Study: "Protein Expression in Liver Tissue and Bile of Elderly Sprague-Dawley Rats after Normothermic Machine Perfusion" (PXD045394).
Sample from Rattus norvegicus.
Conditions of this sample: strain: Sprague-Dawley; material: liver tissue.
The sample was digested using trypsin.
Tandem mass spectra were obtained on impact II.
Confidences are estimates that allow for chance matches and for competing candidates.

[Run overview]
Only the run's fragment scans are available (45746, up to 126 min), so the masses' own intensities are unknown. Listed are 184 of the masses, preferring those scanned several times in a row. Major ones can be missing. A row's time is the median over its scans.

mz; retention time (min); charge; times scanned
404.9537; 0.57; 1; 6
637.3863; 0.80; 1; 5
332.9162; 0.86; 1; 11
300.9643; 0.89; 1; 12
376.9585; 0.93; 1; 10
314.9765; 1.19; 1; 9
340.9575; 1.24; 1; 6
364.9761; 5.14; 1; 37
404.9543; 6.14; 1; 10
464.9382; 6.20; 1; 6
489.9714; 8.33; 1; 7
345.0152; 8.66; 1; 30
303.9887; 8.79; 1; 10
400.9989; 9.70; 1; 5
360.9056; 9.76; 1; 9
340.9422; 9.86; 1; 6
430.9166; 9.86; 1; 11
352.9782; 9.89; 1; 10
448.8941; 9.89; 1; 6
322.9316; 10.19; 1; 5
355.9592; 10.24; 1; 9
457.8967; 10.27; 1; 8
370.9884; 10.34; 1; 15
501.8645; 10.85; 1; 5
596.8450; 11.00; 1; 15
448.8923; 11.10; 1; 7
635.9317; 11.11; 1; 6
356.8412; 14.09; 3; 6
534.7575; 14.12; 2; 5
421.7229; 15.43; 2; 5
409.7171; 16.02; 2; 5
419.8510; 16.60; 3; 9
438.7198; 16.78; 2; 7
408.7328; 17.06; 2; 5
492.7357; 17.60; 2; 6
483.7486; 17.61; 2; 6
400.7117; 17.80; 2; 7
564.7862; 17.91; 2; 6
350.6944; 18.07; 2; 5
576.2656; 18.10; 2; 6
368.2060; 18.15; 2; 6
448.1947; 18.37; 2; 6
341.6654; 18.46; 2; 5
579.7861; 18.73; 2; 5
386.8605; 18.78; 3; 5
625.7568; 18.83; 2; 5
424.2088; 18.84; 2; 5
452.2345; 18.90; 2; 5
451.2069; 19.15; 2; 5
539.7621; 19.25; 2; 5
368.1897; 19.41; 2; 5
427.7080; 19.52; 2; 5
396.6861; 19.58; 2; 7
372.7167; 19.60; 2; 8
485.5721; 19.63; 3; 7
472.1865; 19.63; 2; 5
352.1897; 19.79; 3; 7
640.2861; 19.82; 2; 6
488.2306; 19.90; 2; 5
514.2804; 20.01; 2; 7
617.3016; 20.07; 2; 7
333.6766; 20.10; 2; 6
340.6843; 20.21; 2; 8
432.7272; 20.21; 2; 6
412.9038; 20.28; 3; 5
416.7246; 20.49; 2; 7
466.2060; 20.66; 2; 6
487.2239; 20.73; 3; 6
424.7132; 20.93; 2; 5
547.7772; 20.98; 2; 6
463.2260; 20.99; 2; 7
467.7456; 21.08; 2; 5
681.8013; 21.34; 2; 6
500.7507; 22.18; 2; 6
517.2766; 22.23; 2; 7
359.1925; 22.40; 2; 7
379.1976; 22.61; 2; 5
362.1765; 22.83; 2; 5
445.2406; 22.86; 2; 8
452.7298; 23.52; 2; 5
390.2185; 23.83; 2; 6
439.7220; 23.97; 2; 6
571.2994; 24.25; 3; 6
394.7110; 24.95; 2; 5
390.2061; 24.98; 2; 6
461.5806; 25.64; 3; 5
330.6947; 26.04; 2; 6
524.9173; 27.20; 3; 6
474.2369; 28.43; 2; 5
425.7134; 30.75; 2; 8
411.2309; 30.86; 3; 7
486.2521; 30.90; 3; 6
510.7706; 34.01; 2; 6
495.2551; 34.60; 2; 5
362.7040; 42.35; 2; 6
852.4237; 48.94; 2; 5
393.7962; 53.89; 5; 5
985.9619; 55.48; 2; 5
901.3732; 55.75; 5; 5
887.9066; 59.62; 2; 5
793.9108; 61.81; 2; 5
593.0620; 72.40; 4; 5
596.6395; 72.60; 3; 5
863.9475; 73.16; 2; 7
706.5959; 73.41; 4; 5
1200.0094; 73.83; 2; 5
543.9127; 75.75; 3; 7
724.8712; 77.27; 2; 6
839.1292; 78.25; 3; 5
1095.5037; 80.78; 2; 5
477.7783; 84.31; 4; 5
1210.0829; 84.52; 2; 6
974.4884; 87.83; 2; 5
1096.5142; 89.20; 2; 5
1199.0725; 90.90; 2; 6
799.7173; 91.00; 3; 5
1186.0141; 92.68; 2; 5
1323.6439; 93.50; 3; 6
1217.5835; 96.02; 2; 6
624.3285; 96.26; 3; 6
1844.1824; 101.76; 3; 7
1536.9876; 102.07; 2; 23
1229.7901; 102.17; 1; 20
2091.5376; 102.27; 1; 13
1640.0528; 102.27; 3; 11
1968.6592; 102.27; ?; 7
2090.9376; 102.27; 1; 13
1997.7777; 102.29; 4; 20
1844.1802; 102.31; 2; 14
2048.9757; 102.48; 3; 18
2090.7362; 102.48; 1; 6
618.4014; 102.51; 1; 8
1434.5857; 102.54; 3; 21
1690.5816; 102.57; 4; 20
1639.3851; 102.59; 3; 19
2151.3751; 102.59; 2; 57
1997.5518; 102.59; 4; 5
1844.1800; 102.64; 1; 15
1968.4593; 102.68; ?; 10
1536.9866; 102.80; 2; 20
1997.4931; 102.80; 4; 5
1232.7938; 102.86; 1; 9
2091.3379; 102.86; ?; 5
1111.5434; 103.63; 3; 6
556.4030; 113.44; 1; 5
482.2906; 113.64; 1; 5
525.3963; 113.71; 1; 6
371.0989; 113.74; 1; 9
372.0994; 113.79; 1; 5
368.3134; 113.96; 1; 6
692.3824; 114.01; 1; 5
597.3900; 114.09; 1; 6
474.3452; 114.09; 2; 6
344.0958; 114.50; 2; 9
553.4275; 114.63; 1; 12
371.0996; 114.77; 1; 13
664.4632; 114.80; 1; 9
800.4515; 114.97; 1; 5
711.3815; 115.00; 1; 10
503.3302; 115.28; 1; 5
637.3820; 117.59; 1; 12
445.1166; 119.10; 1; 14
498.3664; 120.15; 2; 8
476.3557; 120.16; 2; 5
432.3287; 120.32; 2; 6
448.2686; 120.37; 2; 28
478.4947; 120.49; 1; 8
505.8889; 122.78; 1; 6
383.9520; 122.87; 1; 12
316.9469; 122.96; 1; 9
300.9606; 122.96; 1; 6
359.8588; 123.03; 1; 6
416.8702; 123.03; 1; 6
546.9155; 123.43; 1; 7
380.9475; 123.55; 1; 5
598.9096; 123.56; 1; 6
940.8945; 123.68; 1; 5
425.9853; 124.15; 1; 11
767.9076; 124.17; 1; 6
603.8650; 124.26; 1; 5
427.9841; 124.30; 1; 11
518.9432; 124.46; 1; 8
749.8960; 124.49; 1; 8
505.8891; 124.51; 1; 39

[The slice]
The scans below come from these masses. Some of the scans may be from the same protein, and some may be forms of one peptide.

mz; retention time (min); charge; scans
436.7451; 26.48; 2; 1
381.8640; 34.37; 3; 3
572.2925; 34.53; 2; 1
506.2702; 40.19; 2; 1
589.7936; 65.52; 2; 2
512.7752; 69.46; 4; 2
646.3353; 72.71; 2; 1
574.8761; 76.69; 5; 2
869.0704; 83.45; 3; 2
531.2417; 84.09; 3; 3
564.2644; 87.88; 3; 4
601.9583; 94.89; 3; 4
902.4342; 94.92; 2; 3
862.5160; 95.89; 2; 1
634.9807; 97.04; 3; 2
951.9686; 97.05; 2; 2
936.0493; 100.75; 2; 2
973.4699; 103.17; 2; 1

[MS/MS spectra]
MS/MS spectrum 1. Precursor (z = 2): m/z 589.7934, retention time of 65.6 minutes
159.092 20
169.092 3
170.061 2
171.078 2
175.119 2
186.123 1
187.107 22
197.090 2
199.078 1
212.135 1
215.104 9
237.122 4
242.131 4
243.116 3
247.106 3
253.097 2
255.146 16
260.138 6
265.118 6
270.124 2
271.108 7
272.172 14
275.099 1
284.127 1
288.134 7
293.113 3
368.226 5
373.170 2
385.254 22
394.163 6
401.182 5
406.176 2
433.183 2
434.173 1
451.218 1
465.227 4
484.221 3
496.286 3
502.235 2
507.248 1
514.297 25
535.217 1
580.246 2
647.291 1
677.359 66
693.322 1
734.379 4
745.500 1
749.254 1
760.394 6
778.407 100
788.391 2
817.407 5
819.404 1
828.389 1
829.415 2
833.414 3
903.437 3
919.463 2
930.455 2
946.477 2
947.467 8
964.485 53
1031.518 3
Candidate: DVWTYELPR, almost certain, 99%
Source protein: UDP-glucuronosyltransferase 2B2 (Ugt2b, P08541)
Matched peaks: 175.119 [y(1)+], 272.172 [y(2)+], 385.254 [y(3)+], 514.297 [y(4)+], 677.359 [y(5)+], 778.407 [y(6)+], 964.485 [y(7)+], 215.104 [b(2)+], 401.182 [b(3)+], 502.235 [b(4)+], 255.146 [y(2)-NH3+], 368.226 [y(3)-NH3+], 496.286 [y(4)-H2O+], 760.394 [y(6)-H2O+], 946.477 [y(7)-H2O+], 947.467 [y(7)-NH3+], 197.090 [b(2)-H2O+], 484.221 [b(4)-H2O+], 187.107 [a(2)+], 237.122 [internal TY-CO], 247.106 [internal TY-H2O], 260.138 [internal WT-CO], 265.118 [internal TY], 270.124 [internal WT-H2O], 288.134 [internal WT], 293.113 [internal YE], 394.163 [internal TYE], 507.248 [internal TYEL], 159.092 [immonium W]

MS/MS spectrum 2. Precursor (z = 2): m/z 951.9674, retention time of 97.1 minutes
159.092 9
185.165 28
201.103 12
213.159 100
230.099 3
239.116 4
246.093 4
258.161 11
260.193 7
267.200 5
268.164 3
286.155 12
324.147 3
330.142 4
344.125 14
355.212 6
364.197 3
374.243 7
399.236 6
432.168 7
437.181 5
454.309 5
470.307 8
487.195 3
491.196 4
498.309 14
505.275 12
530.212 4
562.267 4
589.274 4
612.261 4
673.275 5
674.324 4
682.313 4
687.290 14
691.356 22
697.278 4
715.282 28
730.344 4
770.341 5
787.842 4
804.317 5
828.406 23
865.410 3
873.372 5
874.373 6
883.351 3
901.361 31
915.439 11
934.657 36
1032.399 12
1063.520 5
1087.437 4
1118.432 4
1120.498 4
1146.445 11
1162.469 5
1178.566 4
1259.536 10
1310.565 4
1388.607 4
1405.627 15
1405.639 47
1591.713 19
Candidate: VLVWPMDFSHWMNIK, almost certain, 99%
Source protein: UDP-glucuronosyltransferase 2B2 (Ugt2b, P08541)
Matched peaks: 260.193 [y(2)+], 374.243 [y(3)+], 505.275 [y(4)+], 691.356 [y(5)+], 828.406 [y(6)+], 915.439 [y(7)+], 589.274 [y(9)++], 1405.639 [y(11)+], 1591.713 [y(12)+], 213.159 [b(2)+], 498.309 [b(4)+], 674.324 [y(5)-NH3+], 1388.607 [y(11)-NH3+], 787.842 [y(12)-NH3++], 185.165 [a(2)+], 470.307 [a(4)+], 258.161 [internal VW-CO], 286.155 [internal VW], 324.147 [internal HW], 344.125 [internal PMD], 399.236 [internal LVW], 432.168 [internal WMN], 487.195 [internal DFSH], 491.196 [internal PMDF], 715.282 [internal PMDFSH], 159.092 [immonium W]

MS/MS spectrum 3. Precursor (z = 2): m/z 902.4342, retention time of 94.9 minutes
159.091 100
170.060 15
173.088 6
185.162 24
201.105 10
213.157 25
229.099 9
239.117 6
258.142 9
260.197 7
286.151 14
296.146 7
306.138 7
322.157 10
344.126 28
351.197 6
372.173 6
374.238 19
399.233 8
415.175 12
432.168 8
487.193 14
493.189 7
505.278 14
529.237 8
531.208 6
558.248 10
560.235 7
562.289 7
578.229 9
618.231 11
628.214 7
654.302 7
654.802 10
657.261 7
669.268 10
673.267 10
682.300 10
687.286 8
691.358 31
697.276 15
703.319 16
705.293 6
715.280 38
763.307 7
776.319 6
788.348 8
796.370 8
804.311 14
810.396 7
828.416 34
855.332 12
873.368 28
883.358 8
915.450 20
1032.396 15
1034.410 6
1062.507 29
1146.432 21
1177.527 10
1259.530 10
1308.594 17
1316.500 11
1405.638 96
Compared with scan 2, the neutral mass is about 99.07 Da lighter. Shared peaks include that scan's y(2)+, y(3)+, y(4)+, y(5)+, y(6)+, y(7)+ and y(11)+. Moved by the same mass: that scan's b(4)+ to 399.233 (b(3)+ here).
Candidate: LVWPMDFSHWMNIK, almost certain, 99%
Source protein: UDP-glucuronosyltransferase 2B2 (Ugt2b, P08541)
Matched peaks: 260.197 [y(2)+], 374.238 [y(3)+], 505.278 [y(4)+], 691.358 [y(5)+], 828.416 [y(6)+], 915.450 [y(7)+], 1062.507 [y(8)+], 1177.527 [y(9)+], 1308.594 [y(10)+], 654.802 [y(10)++], 1405.638 [y(11)+], 703.319 [y(11)++], 796.370 [y(12)++], 213.157 [b(2)+], 399.233 [b(3)+], 185.162 [a(2)+], 201.105 [internal PM-CO], 229.099 [internal PM], 344.126 [internal PMD], 415.175 [internal WPM], 432.168 [internal WMN], 487.193 [internal DFSH], 558.248 [internal FSHW], 578.229 [internal PMDFS], 715.280 [internal PMDFSH], 159.091 [immonium W]

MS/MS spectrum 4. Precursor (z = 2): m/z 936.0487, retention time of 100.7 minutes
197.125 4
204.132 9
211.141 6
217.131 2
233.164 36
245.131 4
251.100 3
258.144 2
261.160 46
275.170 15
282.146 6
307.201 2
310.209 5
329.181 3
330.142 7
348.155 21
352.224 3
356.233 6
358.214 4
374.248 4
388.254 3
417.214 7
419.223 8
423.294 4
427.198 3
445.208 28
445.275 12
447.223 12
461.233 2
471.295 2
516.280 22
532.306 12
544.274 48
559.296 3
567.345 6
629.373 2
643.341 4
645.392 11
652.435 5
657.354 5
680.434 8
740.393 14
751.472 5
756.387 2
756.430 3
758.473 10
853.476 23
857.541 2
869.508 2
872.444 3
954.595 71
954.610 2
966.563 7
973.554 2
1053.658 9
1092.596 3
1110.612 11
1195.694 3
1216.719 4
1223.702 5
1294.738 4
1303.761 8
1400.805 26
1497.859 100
Candidate: FILPPSYVPVILSGLAGK, almost certain, 99%
Source protein: UDP-glucuronosyltransferase 2B2 (Ugt2b, P08541)
Matched peaks: 204.132 [y(2)+], 275.170 [y(3)+], 388.254 [y(4)+], 445.275 [y(5)+], 532.306 [y(6)+], 645.392 [y(7)+], 758.473 [y(8)+], 857.541 [y(9)+], 954.595 [y(10)+], 1053.658 [y(11)+], 1216.719 [y(12)+], 1303.761 [y(13)+], 1400.805 [y(14)+], 1497.859 [y(15)+], 261.160 [b(2)+], 471.295 [b(4)+], 258.144 [y(3)-NH3+], 356.233 [b(3)-H2O+], 233.164 [a(2)+], 251.100 [internal SY], 310.209 [internal PVI], 329.181 [internal SGLA], 330.142 [internal PSY-H2O], 348.155 [internal PSY], 423.294 [internal PVIL], 445.208 [internal PPSY], 447.223 [internal PSYV], 544.274 [internal PPSYV], 567.345 [internal PVILSG], 643.341 [internal PSYVPV]

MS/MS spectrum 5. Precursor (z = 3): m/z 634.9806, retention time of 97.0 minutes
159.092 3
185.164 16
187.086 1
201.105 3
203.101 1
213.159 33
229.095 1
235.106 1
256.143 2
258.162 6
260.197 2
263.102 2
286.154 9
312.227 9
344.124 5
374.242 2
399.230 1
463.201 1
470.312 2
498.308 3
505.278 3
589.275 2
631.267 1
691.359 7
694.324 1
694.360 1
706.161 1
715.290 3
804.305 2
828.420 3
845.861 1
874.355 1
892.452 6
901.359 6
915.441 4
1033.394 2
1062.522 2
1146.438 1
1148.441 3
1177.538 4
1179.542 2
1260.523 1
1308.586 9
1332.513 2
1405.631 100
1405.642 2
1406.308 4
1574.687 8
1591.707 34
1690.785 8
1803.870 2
Same neutral mass as scan 2, in a different charge state and at about the same time. Recurring here: that scan's y(3)+, y(4)+, y(5)+, y(6)+, y(7)+, y(9)++, y(11)+ and y(12)+.
Candidate: VLVWPMDFSHWMNIK, almost certain, 99%
Source protein: UDP-glucuronosyltransferase 2B2 (Ugt2b, P08541)
Matched peaks: 260.197 [y(2)+], 374.242 [y(3)+], 505.278 [y(4)+], 691.359 [y(5)+], 828.420 [y(6)+], 915.441 [y(7)+], 1062.522 [y(8)+], 1177.538 [y(9)+], 589.275 [y(9)++], 1308.586 [y(10)+], 1405.642 [y(11)+], 1591.707 [y(12)+], 1690.785 [y(13)+], 1803.870 [y(14)+], 213.159 [b(2)+], 312.227 [b(3)+], 498.308 [b(4)+], 694.324 [y(11)-H2O++], 1574.687 [y(12)-NH3+], 185.164 [a(2)+], 470.312 [a(4)+], 235.106 [internal FS], 258.162 [internal VW-CO], 263.102 [internal DF], 286.154 [internal VW], 715.290 [internal PMDFSH], 159.092 [immonium W]

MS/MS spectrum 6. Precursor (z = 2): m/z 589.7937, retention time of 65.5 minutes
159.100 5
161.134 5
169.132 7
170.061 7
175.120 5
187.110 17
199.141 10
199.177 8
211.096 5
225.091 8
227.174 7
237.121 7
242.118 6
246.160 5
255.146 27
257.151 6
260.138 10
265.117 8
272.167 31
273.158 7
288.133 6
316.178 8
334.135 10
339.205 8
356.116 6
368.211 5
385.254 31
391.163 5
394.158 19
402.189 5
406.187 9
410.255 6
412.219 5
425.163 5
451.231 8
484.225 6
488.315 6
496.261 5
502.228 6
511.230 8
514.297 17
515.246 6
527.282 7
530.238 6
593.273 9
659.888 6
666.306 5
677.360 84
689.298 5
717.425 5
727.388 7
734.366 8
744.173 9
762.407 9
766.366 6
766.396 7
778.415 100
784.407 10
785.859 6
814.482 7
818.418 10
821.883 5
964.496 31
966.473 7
Same precursor as scan 1 and at about the same time. Recurring here: scan 1's b(4)+, y(1)+, y(2)+, y(3)+, y(4)+, y(5)+, y(6)+ and y(7)+.
Candidate: DVWTYELPR, almost certain, 99%
Source protein: UDP-glucuronosyltransferase 2B2 (Ugt2b, P08541)
Matched peaks: 175.120 [y(1)+], 272.167 [y(2)+], 385.254 [y(3)+], 514.297 [y(4)+], 677.360 [y(5)+], 778.415 [y(6)+], 964.496 [y(7)+], 502.228 [b(4)+], 255.146 [y(2)-NH3+], 484.225 [b(4)-H2O+], 187.110 [a(2)+], 237.121 [internal TY-CO], 260.138 [internal WT-CO], 265.117 [internal TY], 288.133 [internal WT], 394.158 [internal TYE]

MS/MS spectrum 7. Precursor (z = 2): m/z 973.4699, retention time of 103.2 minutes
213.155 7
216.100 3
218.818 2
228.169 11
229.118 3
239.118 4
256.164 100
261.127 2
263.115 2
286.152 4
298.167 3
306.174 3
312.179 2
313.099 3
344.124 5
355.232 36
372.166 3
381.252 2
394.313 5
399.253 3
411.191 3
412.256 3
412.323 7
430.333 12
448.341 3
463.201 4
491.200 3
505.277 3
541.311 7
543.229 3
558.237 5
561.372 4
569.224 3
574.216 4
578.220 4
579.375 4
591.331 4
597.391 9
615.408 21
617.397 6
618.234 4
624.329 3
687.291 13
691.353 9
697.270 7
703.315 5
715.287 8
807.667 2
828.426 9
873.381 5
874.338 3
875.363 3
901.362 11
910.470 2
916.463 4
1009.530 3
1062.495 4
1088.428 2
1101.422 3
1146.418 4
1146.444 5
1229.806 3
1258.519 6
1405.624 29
Candidate: (+43.01)-VLVWPMDFSHWMNIK, about even, 40%
Source protein: UDP-glucuronosyltransferase 2B2 (Ugt2b, P08541), if the peptide is right
Matched peaks: 505.277 [y(4)+], 691.353 [y(5)+], 828.426 [y(6)+], 1062.495 [y(8)+], 1405.624 [y(11)+], 703.315 [y(11)++], 256.164 [b(2)+], 355.232 [b(3)+], 541.311 [b(4)+], 228.169 [a(2)+], 286.152 [internal VW], 344.124 [internal PMD], 372.166 [internal FSH], 569.224 [internal HWMN], 578.220 [internal PMDFS], 715.287 [internal PMDFSH]

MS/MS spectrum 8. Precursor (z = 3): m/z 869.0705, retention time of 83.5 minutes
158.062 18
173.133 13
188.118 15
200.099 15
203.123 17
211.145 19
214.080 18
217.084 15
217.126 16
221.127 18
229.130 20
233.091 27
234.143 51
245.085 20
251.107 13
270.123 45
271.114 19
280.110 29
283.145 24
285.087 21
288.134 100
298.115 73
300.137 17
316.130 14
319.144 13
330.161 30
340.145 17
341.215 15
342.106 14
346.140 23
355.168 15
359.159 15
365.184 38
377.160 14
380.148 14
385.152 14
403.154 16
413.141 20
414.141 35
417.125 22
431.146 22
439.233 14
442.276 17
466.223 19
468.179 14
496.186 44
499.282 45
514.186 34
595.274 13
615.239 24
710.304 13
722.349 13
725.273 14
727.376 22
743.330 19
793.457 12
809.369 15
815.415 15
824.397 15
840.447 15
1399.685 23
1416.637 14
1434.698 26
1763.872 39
Candidate: EWDTFYSEILGRPTTVDETMSK, highly likely, 90%
Source protein: UDP-glucuronosyltransferase 2B2 (Ugt2b, P08541)
Matched peaks: 234.143 [y(2)+], 365.184 [y(3)+], 595.274 [y(5)+], 710.304 [y(6)+], 809.369 [y(7)+], 1434.698 [y(13)+], 1763.872 [y(16)+], 316.130 [b(2)+], 298.115 [b(2)-H2O+], 413.141 [b(3)-H2O+], 514.186 [b(4)-H2O+], 288.134 [a(2)+], 403.154 [a(3)+]

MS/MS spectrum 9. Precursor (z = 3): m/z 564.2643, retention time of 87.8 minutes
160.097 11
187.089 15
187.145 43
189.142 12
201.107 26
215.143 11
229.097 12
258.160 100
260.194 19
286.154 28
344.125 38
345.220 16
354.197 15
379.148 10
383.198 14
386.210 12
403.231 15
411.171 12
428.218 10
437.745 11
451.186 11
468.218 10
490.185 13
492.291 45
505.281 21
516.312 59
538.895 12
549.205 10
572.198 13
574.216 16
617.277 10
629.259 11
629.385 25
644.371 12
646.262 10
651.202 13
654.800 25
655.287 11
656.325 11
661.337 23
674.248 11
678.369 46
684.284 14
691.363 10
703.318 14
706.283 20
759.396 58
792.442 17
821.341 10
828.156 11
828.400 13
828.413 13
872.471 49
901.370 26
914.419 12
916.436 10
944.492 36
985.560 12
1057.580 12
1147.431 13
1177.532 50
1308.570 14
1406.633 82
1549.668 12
Against scan 3, the neutral mass is about 113.08 Da lighter. Shared peaks include that scan's y(2)+, y(4)+, y(5)+, y(6)+, y(9)+, y(10)+, y(10)++ and y(11)++. Shifted by that mass: scan 3's b(3)+ to 286.154 (b(2)+ here).
Candidate: VWPMDFSHWMNIK, almost certain, 99%
Source protein: UDP-glucuronosyltransferase 2B2 (Ugt2b, P08541)
Matched peaks: 260.194 [y(2)+], 505.281 [y(4)+], 691.363 [y(5)+], 828.413 [y(6)+], 1177.532 [y(9)+], 1308.570 [y(10)+], 654.800 [y(10)++], 703.318 [y(11)++], 286.154 [b(2)+], 629.259 [b(5)+], 258.160 [a(2)+], 344.125 [internal PMD]

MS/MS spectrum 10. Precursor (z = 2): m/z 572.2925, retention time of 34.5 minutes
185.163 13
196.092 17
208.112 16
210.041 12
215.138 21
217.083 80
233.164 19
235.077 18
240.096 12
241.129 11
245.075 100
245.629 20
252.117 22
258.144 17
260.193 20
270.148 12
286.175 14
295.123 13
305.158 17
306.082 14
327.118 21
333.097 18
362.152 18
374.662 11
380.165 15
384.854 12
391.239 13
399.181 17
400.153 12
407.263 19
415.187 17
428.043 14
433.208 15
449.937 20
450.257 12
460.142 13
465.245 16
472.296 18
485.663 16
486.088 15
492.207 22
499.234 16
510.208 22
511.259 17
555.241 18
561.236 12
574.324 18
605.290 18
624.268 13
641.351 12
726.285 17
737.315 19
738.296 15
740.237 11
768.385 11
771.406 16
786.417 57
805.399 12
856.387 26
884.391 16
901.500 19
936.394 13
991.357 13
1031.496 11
Candidate: DELQNHFIK, almost certain, 99%
Source protein: UDP-glucuronosyltransferase 2B2 (Ugt2b, P08541)
Matched peaks: 260.193 [y(2)+], 407.263 [y(3)+], 786.417 [y(6)+], 450.257 [y(7)++], 245.075 [b(2)+], 737.315 [b(6)+], 884.391 [b(7)+], 499.234 [b(8)++], 641.351 [y(5)-NH3+], 217.083 [a(2)+], 856.387 [a(7)+], 380.165 [internal QNH]

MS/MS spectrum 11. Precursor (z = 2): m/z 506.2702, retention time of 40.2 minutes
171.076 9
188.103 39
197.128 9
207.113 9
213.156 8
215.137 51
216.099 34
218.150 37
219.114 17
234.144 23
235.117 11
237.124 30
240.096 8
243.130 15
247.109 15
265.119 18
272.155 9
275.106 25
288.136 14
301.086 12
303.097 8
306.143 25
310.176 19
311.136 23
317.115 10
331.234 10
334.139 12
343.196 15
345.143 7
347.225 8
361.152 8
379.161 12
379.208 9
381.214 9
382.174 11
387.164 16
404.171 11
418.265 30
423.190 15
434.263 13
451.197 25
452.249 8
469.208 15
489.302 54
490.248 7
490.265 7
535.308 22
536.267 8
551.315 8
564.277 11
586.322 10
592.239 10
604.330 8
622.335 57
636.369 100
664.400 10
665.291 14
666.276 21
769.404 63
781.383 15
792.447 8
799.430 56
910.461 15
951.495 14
Candidate: EIFSTSISK, almost certain, 99%
Source protein: UDP-glucuronosyltransferase 2B2 (Ugt2b, P08541)
Matched peaks: 234.144 [y(2)+], 347.225 [y(3)+], 434.263 [y(4)+], 535.308 [y(5)+], 622.335 [y(6)+], 769.404 [y(7)+], 243.130 [b(2)+], 604.330 [y(6)-H2O+], 215.137 [a(2)+]

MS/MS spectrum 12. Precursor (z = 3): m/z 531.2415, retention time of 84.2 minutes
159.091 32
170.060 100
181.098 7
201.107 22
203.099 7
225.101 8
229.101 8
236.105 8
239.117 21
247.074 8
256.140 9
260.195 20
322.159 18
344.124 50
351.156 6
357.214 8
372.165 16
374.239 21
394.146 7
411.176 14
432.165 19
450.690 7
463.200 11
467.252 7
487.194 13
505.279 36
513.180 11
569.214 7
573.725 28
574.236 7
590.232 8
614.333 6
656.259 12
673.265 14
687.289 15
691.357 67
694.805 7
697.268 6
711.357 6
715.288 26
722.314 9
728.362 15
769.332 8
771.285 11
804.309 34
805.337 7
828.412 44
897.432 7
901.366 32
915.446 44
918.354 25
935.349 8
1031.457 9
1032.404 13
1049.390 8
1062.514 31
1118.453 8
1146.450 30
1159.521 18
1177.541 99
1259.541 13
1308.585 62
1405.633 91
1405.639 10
Against scan 9, the neutral mass is about 99.07 Da lighter. Shared peaks include that scan's y(2)+, y(4)+, y(5)+, y(6)+, y(9)+ and y(10)+.
Candidate: WPMDFSHWMNIK, almost certain, 99%
Source protein: UDP-glucuronosyltransferase 2B2 (Ugt2b, P08541)
Matched peaks: 260.195 [y(2)+], 374.239 [y(3)+], 505.279 [y(4)+], 691.357 [y(5)+], 828.412 [y(6)+], 915.446 [y(7)+], 1062.514 [y(8)+], 1177.541 [y(9)+], 1308.585 [y(10)+], 1405.639 [y(11)+], 901.366 [b(7)+], 357.214 [y(3)-NH3+], 897.432 [y(7)-H2O+], 1159.521 [y(9)-H2O+], 694.805 [y(11)-NH3++], 256.140 [a(2)+], 201.107 [internal PM-CO], 229.101 [internal PM], 247.074 [internal MD], 344.124 [internal PMD], 372.165 [internal FSH], 411.176 [internal SHW], 432.165 [internal WMN], 487.194 [internal DFSH], 715.288 [internal PMDFSH], 159.091 [immonium W]

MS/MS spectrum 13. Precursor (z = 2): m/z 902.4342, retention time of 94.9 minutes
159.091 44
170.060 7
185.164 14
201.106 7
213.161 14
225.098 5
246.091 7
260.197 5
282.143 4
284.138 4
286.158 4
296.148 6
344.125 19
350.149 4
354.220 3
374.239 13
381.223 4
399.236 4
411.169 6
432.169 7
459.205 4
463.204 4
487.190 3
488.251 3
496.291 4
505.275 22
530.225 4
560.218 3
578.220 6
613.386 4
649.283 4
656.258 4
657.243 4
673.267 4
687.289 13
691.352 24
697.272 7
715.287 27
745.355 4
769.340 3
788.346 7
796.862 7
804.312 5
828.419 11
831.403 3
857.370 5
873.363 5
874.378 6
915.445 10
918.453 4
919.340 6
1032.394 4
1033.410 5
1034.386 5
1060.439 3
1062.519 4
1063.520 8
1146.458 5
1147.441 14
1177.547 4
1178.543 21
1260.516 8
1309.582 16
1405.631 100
The same precursor as scan 3 and at about the same time. Shared peaks include scan 3's y(3)+, y(4)+, y(5)+, y(6)+, y(7)+, y(8)+, y(9)+ and y(11)+.
Candidate: LVWPMDFSHWMNIK, almost certain, 99%
Source protein: UDP-glucuronosyltransferase 2B2 (Ugt2b, P08541)
Matched peaks: 260.197 [y(2)+], 374.239 [y(3)+], 505.275 [y(4)+], 691.352 [y(5)+], 828.419 [y(6)+], 915.445 [y(7)+], 1062.519 [y(8)+], 1177.547 [y(9)+], 1405.631 [y(11)+], 213.161 [b(2)+], 399.236 [b(3)+], 496.291 [b(4)+], 488.251 [y(4)-NH3+], 381.223 [b(3)-H2O+], 185.164 [a(2)+], 225.098 [internal SH], 246.091 [internal MN], 284.138 [internal WP], 344.125 [internal PMD], 432.169 [internal WMN], 487.190 [internal DFSH], 715.287 [internal PMDFSH], 159.091 [immonium W]

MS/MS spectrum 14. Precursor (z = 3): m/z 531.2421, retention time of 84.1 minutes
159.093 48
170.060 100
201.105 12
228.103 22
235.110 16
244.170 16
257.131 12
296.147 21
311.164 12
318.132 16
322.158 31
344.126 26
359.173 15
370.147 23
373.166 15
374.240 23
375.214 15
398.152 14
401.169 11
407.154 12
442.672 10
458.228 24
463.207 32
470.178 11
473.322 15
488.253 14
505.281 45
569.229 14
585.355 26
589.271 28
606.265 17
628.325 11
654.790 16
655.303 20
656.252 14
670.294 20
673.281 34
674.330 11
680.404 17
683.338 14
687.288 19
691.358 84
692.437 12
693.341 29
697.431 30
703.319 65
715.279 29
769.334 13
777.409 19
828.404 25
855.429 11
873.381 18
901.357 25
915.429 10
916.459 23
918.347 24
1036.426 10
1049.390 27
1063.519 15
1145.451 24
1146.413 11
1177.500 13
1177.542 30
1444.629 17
The same precursor as scan 12 and at about the same time. The peaks in common include that scan's b(7)+, y(3)+, y(4)+, y(5)+, y(6)+ and y(9)+.
Candidate: WPMDFSHWMNIK, almost certain, 99%
Source protein: UDP-glucuronosyltransferase 2B2 (Ugt2b, P08541)
Matched peaks: 374.240 [y(3)+], 505.281 [y(4)+], 691.358 [y(5)+], 828.404 [y(6)+], 458.228 [y(7)++], 1177.542 [y(9)+], 589.271 [y(9)++], 654.790 [y(10)++], 703.319 [y(11)++], 901.357 [b(7)+], 488.253 [y(4)-NH3+], 674.330 [y(5)-NH3+], 344.126 [internal PMD], 359.173 [internal MNI], 569.229 [internal HWMN], 715.279 [internal PMDFSH], 159.093 [immonium W]

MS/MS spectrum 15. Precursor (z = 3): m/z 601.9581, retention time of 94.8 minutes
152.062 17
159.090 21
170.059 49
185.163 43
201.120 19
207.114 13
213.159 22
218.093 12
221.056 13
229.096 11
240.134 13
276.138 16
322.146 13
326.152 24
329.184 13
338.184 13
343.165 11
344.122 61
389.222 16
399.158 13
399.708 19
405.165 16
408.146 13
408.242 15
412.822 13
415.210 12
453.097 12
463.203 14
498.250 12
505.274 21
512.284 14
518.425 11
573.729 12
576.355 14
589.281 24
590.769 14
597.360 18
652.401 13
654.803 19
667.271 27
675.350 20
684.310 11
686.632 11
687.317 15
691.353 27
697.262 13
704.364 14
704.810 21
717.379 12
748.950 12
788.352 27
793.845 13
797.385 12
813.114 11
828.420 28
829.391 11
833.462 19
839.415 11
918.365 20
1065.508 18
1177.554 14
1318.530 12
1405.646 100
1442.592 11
Same neutral mass as scan 3, at another charge and at about the same time. Recurring here: scan 3's b(2)+, y(4)+, y(5)+, y(6)+, y(10)++ and y(11)+.
Candidate: LVWPMDFSHWMNIK, almost certain, 99%
Source protein: UDP-glucuronosyltransferase 2B2 (Ugt2b, P08541)
Matched peaks: 505.274 [y(4)+], 691.353 [y(5)+], 828.420 [y(6)+], 1177.554 [y(9)+], 589.281 [y(9)++], 654.803 [y(10)++], 1405.646 [y(11)+], 213.159 [b(2)+], 829.391 [b(13)++], 185.163 [a(2)+], 159.090 [immonium W]

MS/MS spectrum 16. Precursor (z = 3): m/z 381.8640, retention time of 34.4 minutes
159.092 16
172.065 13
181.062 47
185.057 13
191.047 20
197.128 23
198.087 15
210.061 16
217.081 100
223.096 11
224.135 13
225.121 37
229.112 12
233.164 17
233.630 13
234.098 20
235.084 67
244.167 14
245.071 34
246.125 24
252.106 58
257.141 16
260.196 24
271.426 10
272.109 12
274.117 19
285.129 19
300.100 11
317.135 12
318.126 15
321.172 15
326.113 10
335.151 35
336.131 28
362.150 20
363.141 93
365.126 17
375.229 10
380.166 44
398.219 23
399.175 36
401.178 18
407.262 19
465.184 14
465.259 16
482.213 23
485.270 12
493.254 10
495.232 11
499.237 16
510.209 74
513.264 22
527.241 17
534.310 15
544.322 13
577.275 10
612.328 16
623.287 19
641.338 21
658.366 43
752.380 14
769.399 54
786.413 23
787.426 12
The same neutral mass as scan 10, at another charge and at about the same time. Recurring here: scan 10's b(2)+, b(8)++, y(2)+, y(3)+ and y(6)+.
Candidate: DELQNHFIK, almost certain, 99%
Source protein: UDP-glucuronosyltransferase 2B2 (Ugt2b, P08541)
Matched peaks: 260.196 [y(2)+], 407.262 [y(3)+], 544.322 [y(4)+], 658.366 [y(5)+], 786.413 [y(6)+], 245.071 [b(2)+], 499.237 [b(8)++], 641.338 [y(5)-NH3+], 321.172 [y(5)-NH3++], 769.399 [y(6)-NH3+], 217.081 [a(2)+], 380.166 [internal QNH], 398.219 [internal HFI], 399.175 [internal NHF]

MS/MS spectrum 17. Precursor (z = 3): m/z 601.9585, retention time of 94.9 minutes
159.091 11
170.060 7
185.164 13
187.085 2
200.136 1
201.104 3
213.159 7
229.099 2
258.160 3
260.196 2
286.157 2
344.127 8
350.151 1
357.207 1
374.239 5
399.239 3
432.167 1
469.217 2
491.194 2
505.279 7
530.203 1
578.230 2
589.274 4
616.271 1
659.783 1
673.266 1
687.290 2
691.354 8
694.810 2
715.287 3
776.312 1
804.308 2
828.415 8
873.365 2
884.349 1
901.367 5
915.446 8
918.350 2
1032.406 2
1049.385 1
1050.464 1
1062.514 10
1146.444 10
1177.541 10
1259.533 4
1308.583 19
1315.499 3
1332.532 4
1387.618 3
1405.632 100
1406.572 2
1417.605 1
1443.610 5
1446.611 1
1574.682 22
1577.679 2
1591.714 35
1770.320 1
The same neutral mass as scan 3, in a different charge state and at about the same time. Recurring here: that scan's y(4)+, y(5)+, y(6)+, y(7)+, y(8)+, y(9)+, y(10)+ and y(11)+.
Candidate: LVWPMDFSHWMNIK, almost certain, 99%
Source protein: UDP-glucuronosyltransferase 2B2 (Ugt2b, P08541)
Matched peaks: 260.196 [y(2)+], 374.239 [y(3)+], 505.279 [y(4)+], 691.354 [y(5)+], 828.415 [y(6)+], 915.446 [y(7)+], 1062.514 [y(8)+], 1177.541 [y(9)+], 589.274 [y(9)++], 1308.583 [y(10)+], 1405.632 [y(11)+], 469.217 [y(11)+++], 1591.714 [y(12)+], 213.159 [b(2)+], 399.239 [b(3)+], 1387.618 [y(11)-H2O+], 694.810 [y(11)-NH3++], 1574.682 [y(12)-NH3+], 185.164 [a(2)+], 201.104 [internal PM-CO], 229.099 [internal PM], 344.127 [internal PMD], 432.167 [internal WMN], 491.194 [internal PMDF], 530.203 [internal WPMD], 715.287 [internal PMDFSH], 159.091 [immonium W]

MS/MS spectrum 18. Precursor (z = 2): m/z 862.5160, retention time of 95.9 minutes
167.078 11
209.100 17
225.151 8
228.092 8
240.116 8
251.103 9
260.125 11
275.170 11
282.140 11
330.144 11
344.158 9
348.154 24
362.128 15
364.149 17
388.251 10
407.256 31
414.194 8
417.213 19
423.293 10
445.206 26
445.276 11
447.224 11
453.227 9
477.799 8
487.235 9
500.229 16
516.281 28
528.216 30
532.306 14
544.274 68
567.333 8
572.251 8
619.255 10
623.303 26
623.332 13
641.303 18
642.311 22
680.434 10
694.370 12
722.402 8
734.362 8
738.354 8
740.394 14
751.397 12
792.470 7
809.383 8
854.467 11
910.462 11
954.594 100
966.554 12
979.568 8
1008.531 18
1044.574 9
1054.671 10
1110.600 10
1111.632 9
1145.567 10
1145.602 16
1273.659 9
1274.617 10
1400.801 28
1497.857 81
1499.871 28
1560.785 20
Relative to scan 4, the neutral mass is about 147.07 Da lighter. Recurring here: scan 4's y(3)+, y(4)+, y(5)+, y(6)+, y(10)+, y(14)+ and y(15)+.
Candidate: ILPPSYVPVILSGLAGK, almost certain, 99%
Source protein: UDP-glucuronosyltransferase 2B2 (Ugt2b, P08541)
Matched peaks: 275.170 [y(3)+], 388.251 [y(4)+], 445.276 [y(5)+], 532.306 [y(6)+], 954.594 [y(10)+], 477.799 [y(10)++], 1400.801 [y(14)+], 1497.857 [y(15)+], 966.554 [b(9)+], 330.144 [internal PSY-H2O], 348.154 [internal PSY], 423.293 [internal PVIL], 445.206 [internal PPSY], 447.224 [internal PSYV], 544.274 [internal PPSYV]

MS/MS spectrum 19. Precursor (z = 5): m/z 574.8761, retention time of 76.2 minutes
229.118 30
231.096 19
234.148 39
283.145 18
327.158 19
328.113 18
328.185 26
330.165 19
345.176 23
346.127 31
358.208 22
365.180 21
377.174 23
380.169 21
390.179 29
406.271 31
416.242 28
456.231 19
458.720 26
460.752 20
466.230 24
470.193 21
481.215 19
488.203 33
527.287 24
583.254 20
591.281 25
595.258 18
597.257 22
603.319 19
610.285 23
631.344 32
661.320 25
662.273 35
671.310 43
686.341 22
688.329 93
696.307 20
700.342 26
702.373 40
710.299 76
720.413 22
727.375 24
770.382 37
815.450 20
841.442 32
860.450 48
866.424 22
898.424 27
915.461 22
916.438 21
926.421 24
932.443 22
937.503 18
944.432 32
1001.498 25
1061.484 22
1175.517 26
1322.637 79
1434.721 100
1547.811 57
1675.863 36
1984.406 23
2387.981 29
Relative to scan 8, this peptide measures about 265.15 Da heavier. The peaks in common include scan 8's y(2)+, y(3)+, y(6)+ and y(13)+.
Candidate: HKEWDTFYSEILGRPTTVDETMSK, highly likely, 90%
Source protein: UDP-glucuronosyltransferase 2B2 (Ugt2b, P08541)
Matched peaks: 234.148 [y(2)+], 365.180 [y(3)+], 466.230 [y(4)+], 710.299 [y(6)+], 661.320 [y(12)++], 1434.721 [y(13)+], 1547.811 [y(14)+], 696.307 [b(5)+], 944.432 [b(7)+], 662.273 [b(10)++], 390.179 [b(6)-H2O++], 926.421 [b(7)-H2O+], 330.165 [internal SEI]

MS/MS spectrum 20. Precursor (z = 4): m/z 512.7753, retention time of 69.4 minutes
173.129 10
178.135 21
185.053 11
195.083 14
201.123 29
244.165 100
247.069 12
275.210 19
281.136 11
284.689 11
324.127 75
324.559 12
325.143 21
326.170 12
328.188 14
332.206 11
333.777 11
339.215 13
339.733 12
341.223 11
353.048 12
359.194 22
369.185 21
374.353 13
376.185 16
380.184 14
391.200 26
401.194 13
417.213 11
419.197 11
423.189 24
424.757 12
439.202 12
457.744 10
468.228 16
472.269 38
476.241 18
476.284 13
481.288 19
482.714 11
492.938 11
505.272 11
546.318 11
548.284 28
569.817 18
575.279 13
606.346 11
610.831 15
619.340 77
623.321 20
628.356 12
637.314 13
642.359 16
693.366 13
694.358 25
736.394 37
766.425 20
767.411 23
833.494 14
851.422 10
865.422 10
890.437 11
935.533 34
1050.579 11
Candidate: GHEVTVLKPSAYFFLDPK, highly likely, 90%
Source protein: UDP-glucuronosyltransferase 2B2 (Ugt2b, P08541)
Matched peaks: 244.165 [y(2)+], 359.194 [y(3)+], 472.269 [y(4)+], 619.340 [y(5)+], 766.425 [y(6)+], 324.127 [b(3)+], 423.189 [b(4)+], 623.321 [b(6)+], 736.394 [b(7)+], 326.170 [internal LDP], 376.185 [internal FLD]

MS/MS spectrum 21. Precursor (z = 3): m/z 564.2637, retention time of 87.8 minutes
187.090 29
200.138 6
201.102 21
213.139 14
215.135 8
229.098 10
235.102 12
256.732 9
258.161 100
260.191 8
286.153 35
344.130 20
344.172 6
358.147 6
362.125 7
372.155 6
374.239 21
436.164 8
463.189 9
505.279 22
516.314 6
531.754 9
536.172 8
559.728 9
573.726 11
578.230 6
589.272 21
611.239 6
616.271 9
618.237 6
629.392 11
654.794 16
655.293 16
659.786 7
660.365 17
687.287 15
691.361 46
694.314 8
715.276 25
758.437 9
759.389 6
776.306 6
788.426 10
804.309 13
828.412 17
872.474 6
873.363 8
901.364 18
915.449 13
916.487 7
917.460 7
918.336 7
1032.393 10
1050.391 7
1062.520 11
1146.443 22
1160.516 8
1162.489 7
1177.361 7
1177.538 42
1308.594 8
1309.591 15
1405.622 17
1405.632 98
Same precursor as scan 9 and at about the same time. The peaks in common include scan 9's b(2)+, y(4)+, y(5)+, y(6)+, y(9)+, y(10)+ and y(10)++.
Candidate: VWPMDFSHWMNIK, almost certain, 99%
Source protein: UDP-glucuronosyltransferase 2B2 (Ugt2b, P08541)
Matched peaks: 374.239 [y(3)+], 505.279 [y(4)+], 691.361 [y(5)+], 828.412 [y(6)+], 915.449 [y(7)+], 1062.520 [y(8)+], 531.754 [y(8)++], 1177.538 [y(9)+], 589.272 [y(9)++], 1308.594 [y(10)+], 654.794 [y(10)++], 1405.632 [y(11)+], 286.153 [b(2)+], 1160.516 [y(9)-NH3+], 694.314 [y(11)-H2O++], 258.161 [a(2)+], 229.098 [internal PM], 578.230 [internal PMDFS], 655.293 [y(10)++ M+1]

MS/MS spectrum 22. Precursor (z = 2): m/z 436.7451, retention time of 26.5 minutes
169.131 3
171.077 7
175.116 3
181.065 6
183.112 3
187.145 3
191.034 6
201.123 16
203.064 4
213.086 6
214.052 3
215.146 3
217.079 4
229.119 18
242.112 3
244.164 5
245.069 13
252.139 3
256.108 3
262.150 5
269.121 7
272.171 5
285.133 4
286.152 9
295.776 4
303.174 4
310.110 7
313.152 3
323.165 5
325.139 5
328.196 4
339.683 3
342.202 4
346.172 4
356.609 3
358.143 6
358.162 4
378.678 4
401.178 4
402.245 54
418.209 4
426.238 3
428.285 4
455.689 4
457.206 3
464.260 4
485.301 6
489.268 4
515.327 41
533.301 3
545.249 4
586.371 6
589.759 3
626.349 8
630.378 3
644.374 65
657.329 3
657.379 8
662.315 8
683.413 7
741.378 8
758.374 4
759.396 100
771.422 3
Candidate: LDELVQR, almost certain, 99%
Source protein: UDP-glucuronosyltransferase 2B2 (Ugt2b, P08541) (or a close relative)
Matched peaks: 175.116 [y(1)+], 303.174 [y(2)+], 402.245 [y(3)+], 515.327 [y(4)+], 644.374 [y(5)+], 759.396 [y(6)+], 229.119 [b(2)+], 358.162 [b(3)+], 286.152 [y(2)-NH3+], 741.378 [y(6)-H2O+], 201.123 [a(2)+], 342.202 [internal ELV]

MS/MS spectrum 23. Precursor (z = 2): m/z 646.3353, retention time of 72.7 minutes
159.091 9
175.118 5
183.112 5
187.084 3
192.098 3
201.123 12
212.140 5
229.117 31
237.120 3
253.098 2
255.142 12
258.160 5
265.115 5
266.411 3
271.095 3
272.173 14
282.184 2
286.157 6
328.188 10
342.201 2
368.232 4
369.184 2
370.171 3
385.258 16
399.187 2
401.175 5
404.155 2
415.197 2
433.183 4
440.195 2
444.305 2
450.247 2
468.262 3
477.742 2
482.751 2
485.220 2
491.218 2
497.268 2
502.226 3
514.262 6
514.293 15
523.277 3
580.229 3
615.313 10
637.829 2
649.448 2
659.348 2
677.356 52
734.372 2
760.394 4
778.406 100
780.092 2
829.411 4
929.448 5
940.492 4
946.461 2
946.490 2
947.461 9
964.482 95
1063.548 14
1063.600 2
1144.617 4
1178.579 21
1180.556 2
Relative to scan 6, the neutral mass is about 113.08 Da heavier. Recurring here: that scan's y(1)+, y(2)+, y(3)+, y(4)+, y(5)+, y(6)+ and y(7)+. Shifted by that mass: scan 6's b(4)+ to 615.313 (b(5)+ here).
Candidate: LDVWTYELPR, almost certain, 99%
Source protein: UDP-glucuronosyltransferase 2B2 (Ugt2b, P08541)
Matched peaks: 175.118 [y(1)+], 272.173 [y(2)+], 385.258 [y(3)+], 514.293 [y(4)+], 677.356 [y(5)+], 778.406 [y(6)+], 964.482 [y(7)+], 482.751 [y(7)++], 1063.548 [y(8)+], 1178.579 [y(9)+], 229.117 [b(2)+], 328.188 [b(3)+], 514.262 [b(4)+], 615.313 [b(5)+], 255.142 [y(2)-NH3+], 368.232 [y(3)-NH3+], 497.268 [y(4)-NH3+], 659.348 [y(5)-H2O+], 760.394 [y(6)-H2O+], 946.490 [y(7)-H2O+], 947.461 [y(7)-NH3+], 523.277 [y(8)-H2O++], 201.123 [a(2)+], 637.829 [prec-NH3++], 237.120 [internal TY-CO], 265.115 [internal TY], 502.226 [internal DVWT], 159.091 [immonium W]

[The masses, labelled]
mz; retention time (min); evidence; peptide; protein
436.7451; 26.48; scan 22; LDELVQR; Ugt2b (or a close relative)
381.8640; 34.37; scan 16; DELQNHFIK; Ugt2b
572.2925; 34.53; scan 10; DELQNHFIK; Ugt2b
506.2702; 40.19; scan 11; EIFSTSISK; Ugt2b
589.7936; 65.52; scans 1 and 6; DVWTYELPR; Ugt2b
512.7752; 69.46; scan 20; GHEVTVLKPSAYFFLDPK; Ugt2b
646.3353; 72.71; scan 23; LDVWTYELPR; Ugt2b
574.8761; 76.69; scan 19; HKEWDTFYSEILGRPTTVDETMSK; Ugt2b
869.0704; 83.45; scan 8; EWDTFYSEILGRPTTVDETMSK; Ugt2b
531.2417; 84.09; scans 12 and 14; WPMDFSHWMNIK; Ugt2b
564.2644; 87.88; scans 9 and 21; VWPMDFSHWMNIK; Ugt2b
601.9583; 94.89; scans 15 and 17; LVWPMDFSHWMNIK; Ugt2b
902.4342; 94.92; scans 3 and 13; LVWPMDFSHWMNIK; Ugt2b
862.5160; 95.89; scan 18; ILPPSYVPVILSGLAGK; Ugt2b
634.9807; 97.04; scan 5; VLVWPMDFSHWMNIK; Ugt2b
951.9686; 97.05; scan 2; VLVWPMDFSHWMNIK; Ugt2b
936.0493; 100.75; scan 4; FILPPSYVPVILSGLAGK; Ugt2b
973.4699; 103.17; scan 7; (+43.01)-VLVWPMDFSHWMNIK (only a guess); Ugt2b, if the peptide is right

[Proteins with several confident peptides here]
- Scans 1, 2, 3, 4, 5, 6, 8, 9, 10, 11, 12, 13, 14, 15, 16, 17, 18, 19, 20, 21, 22 and 23: 14 peptides of UDP-glucuronosyltransferase 2B2 (Ugt2b, P08541). These scans cover residues 26-40, 43-67, 75-92, 94-103, 188-205 and 230-253 of its 530 residues. 1 of the peptides could also come from a close relative. Scan 7 may belong here too.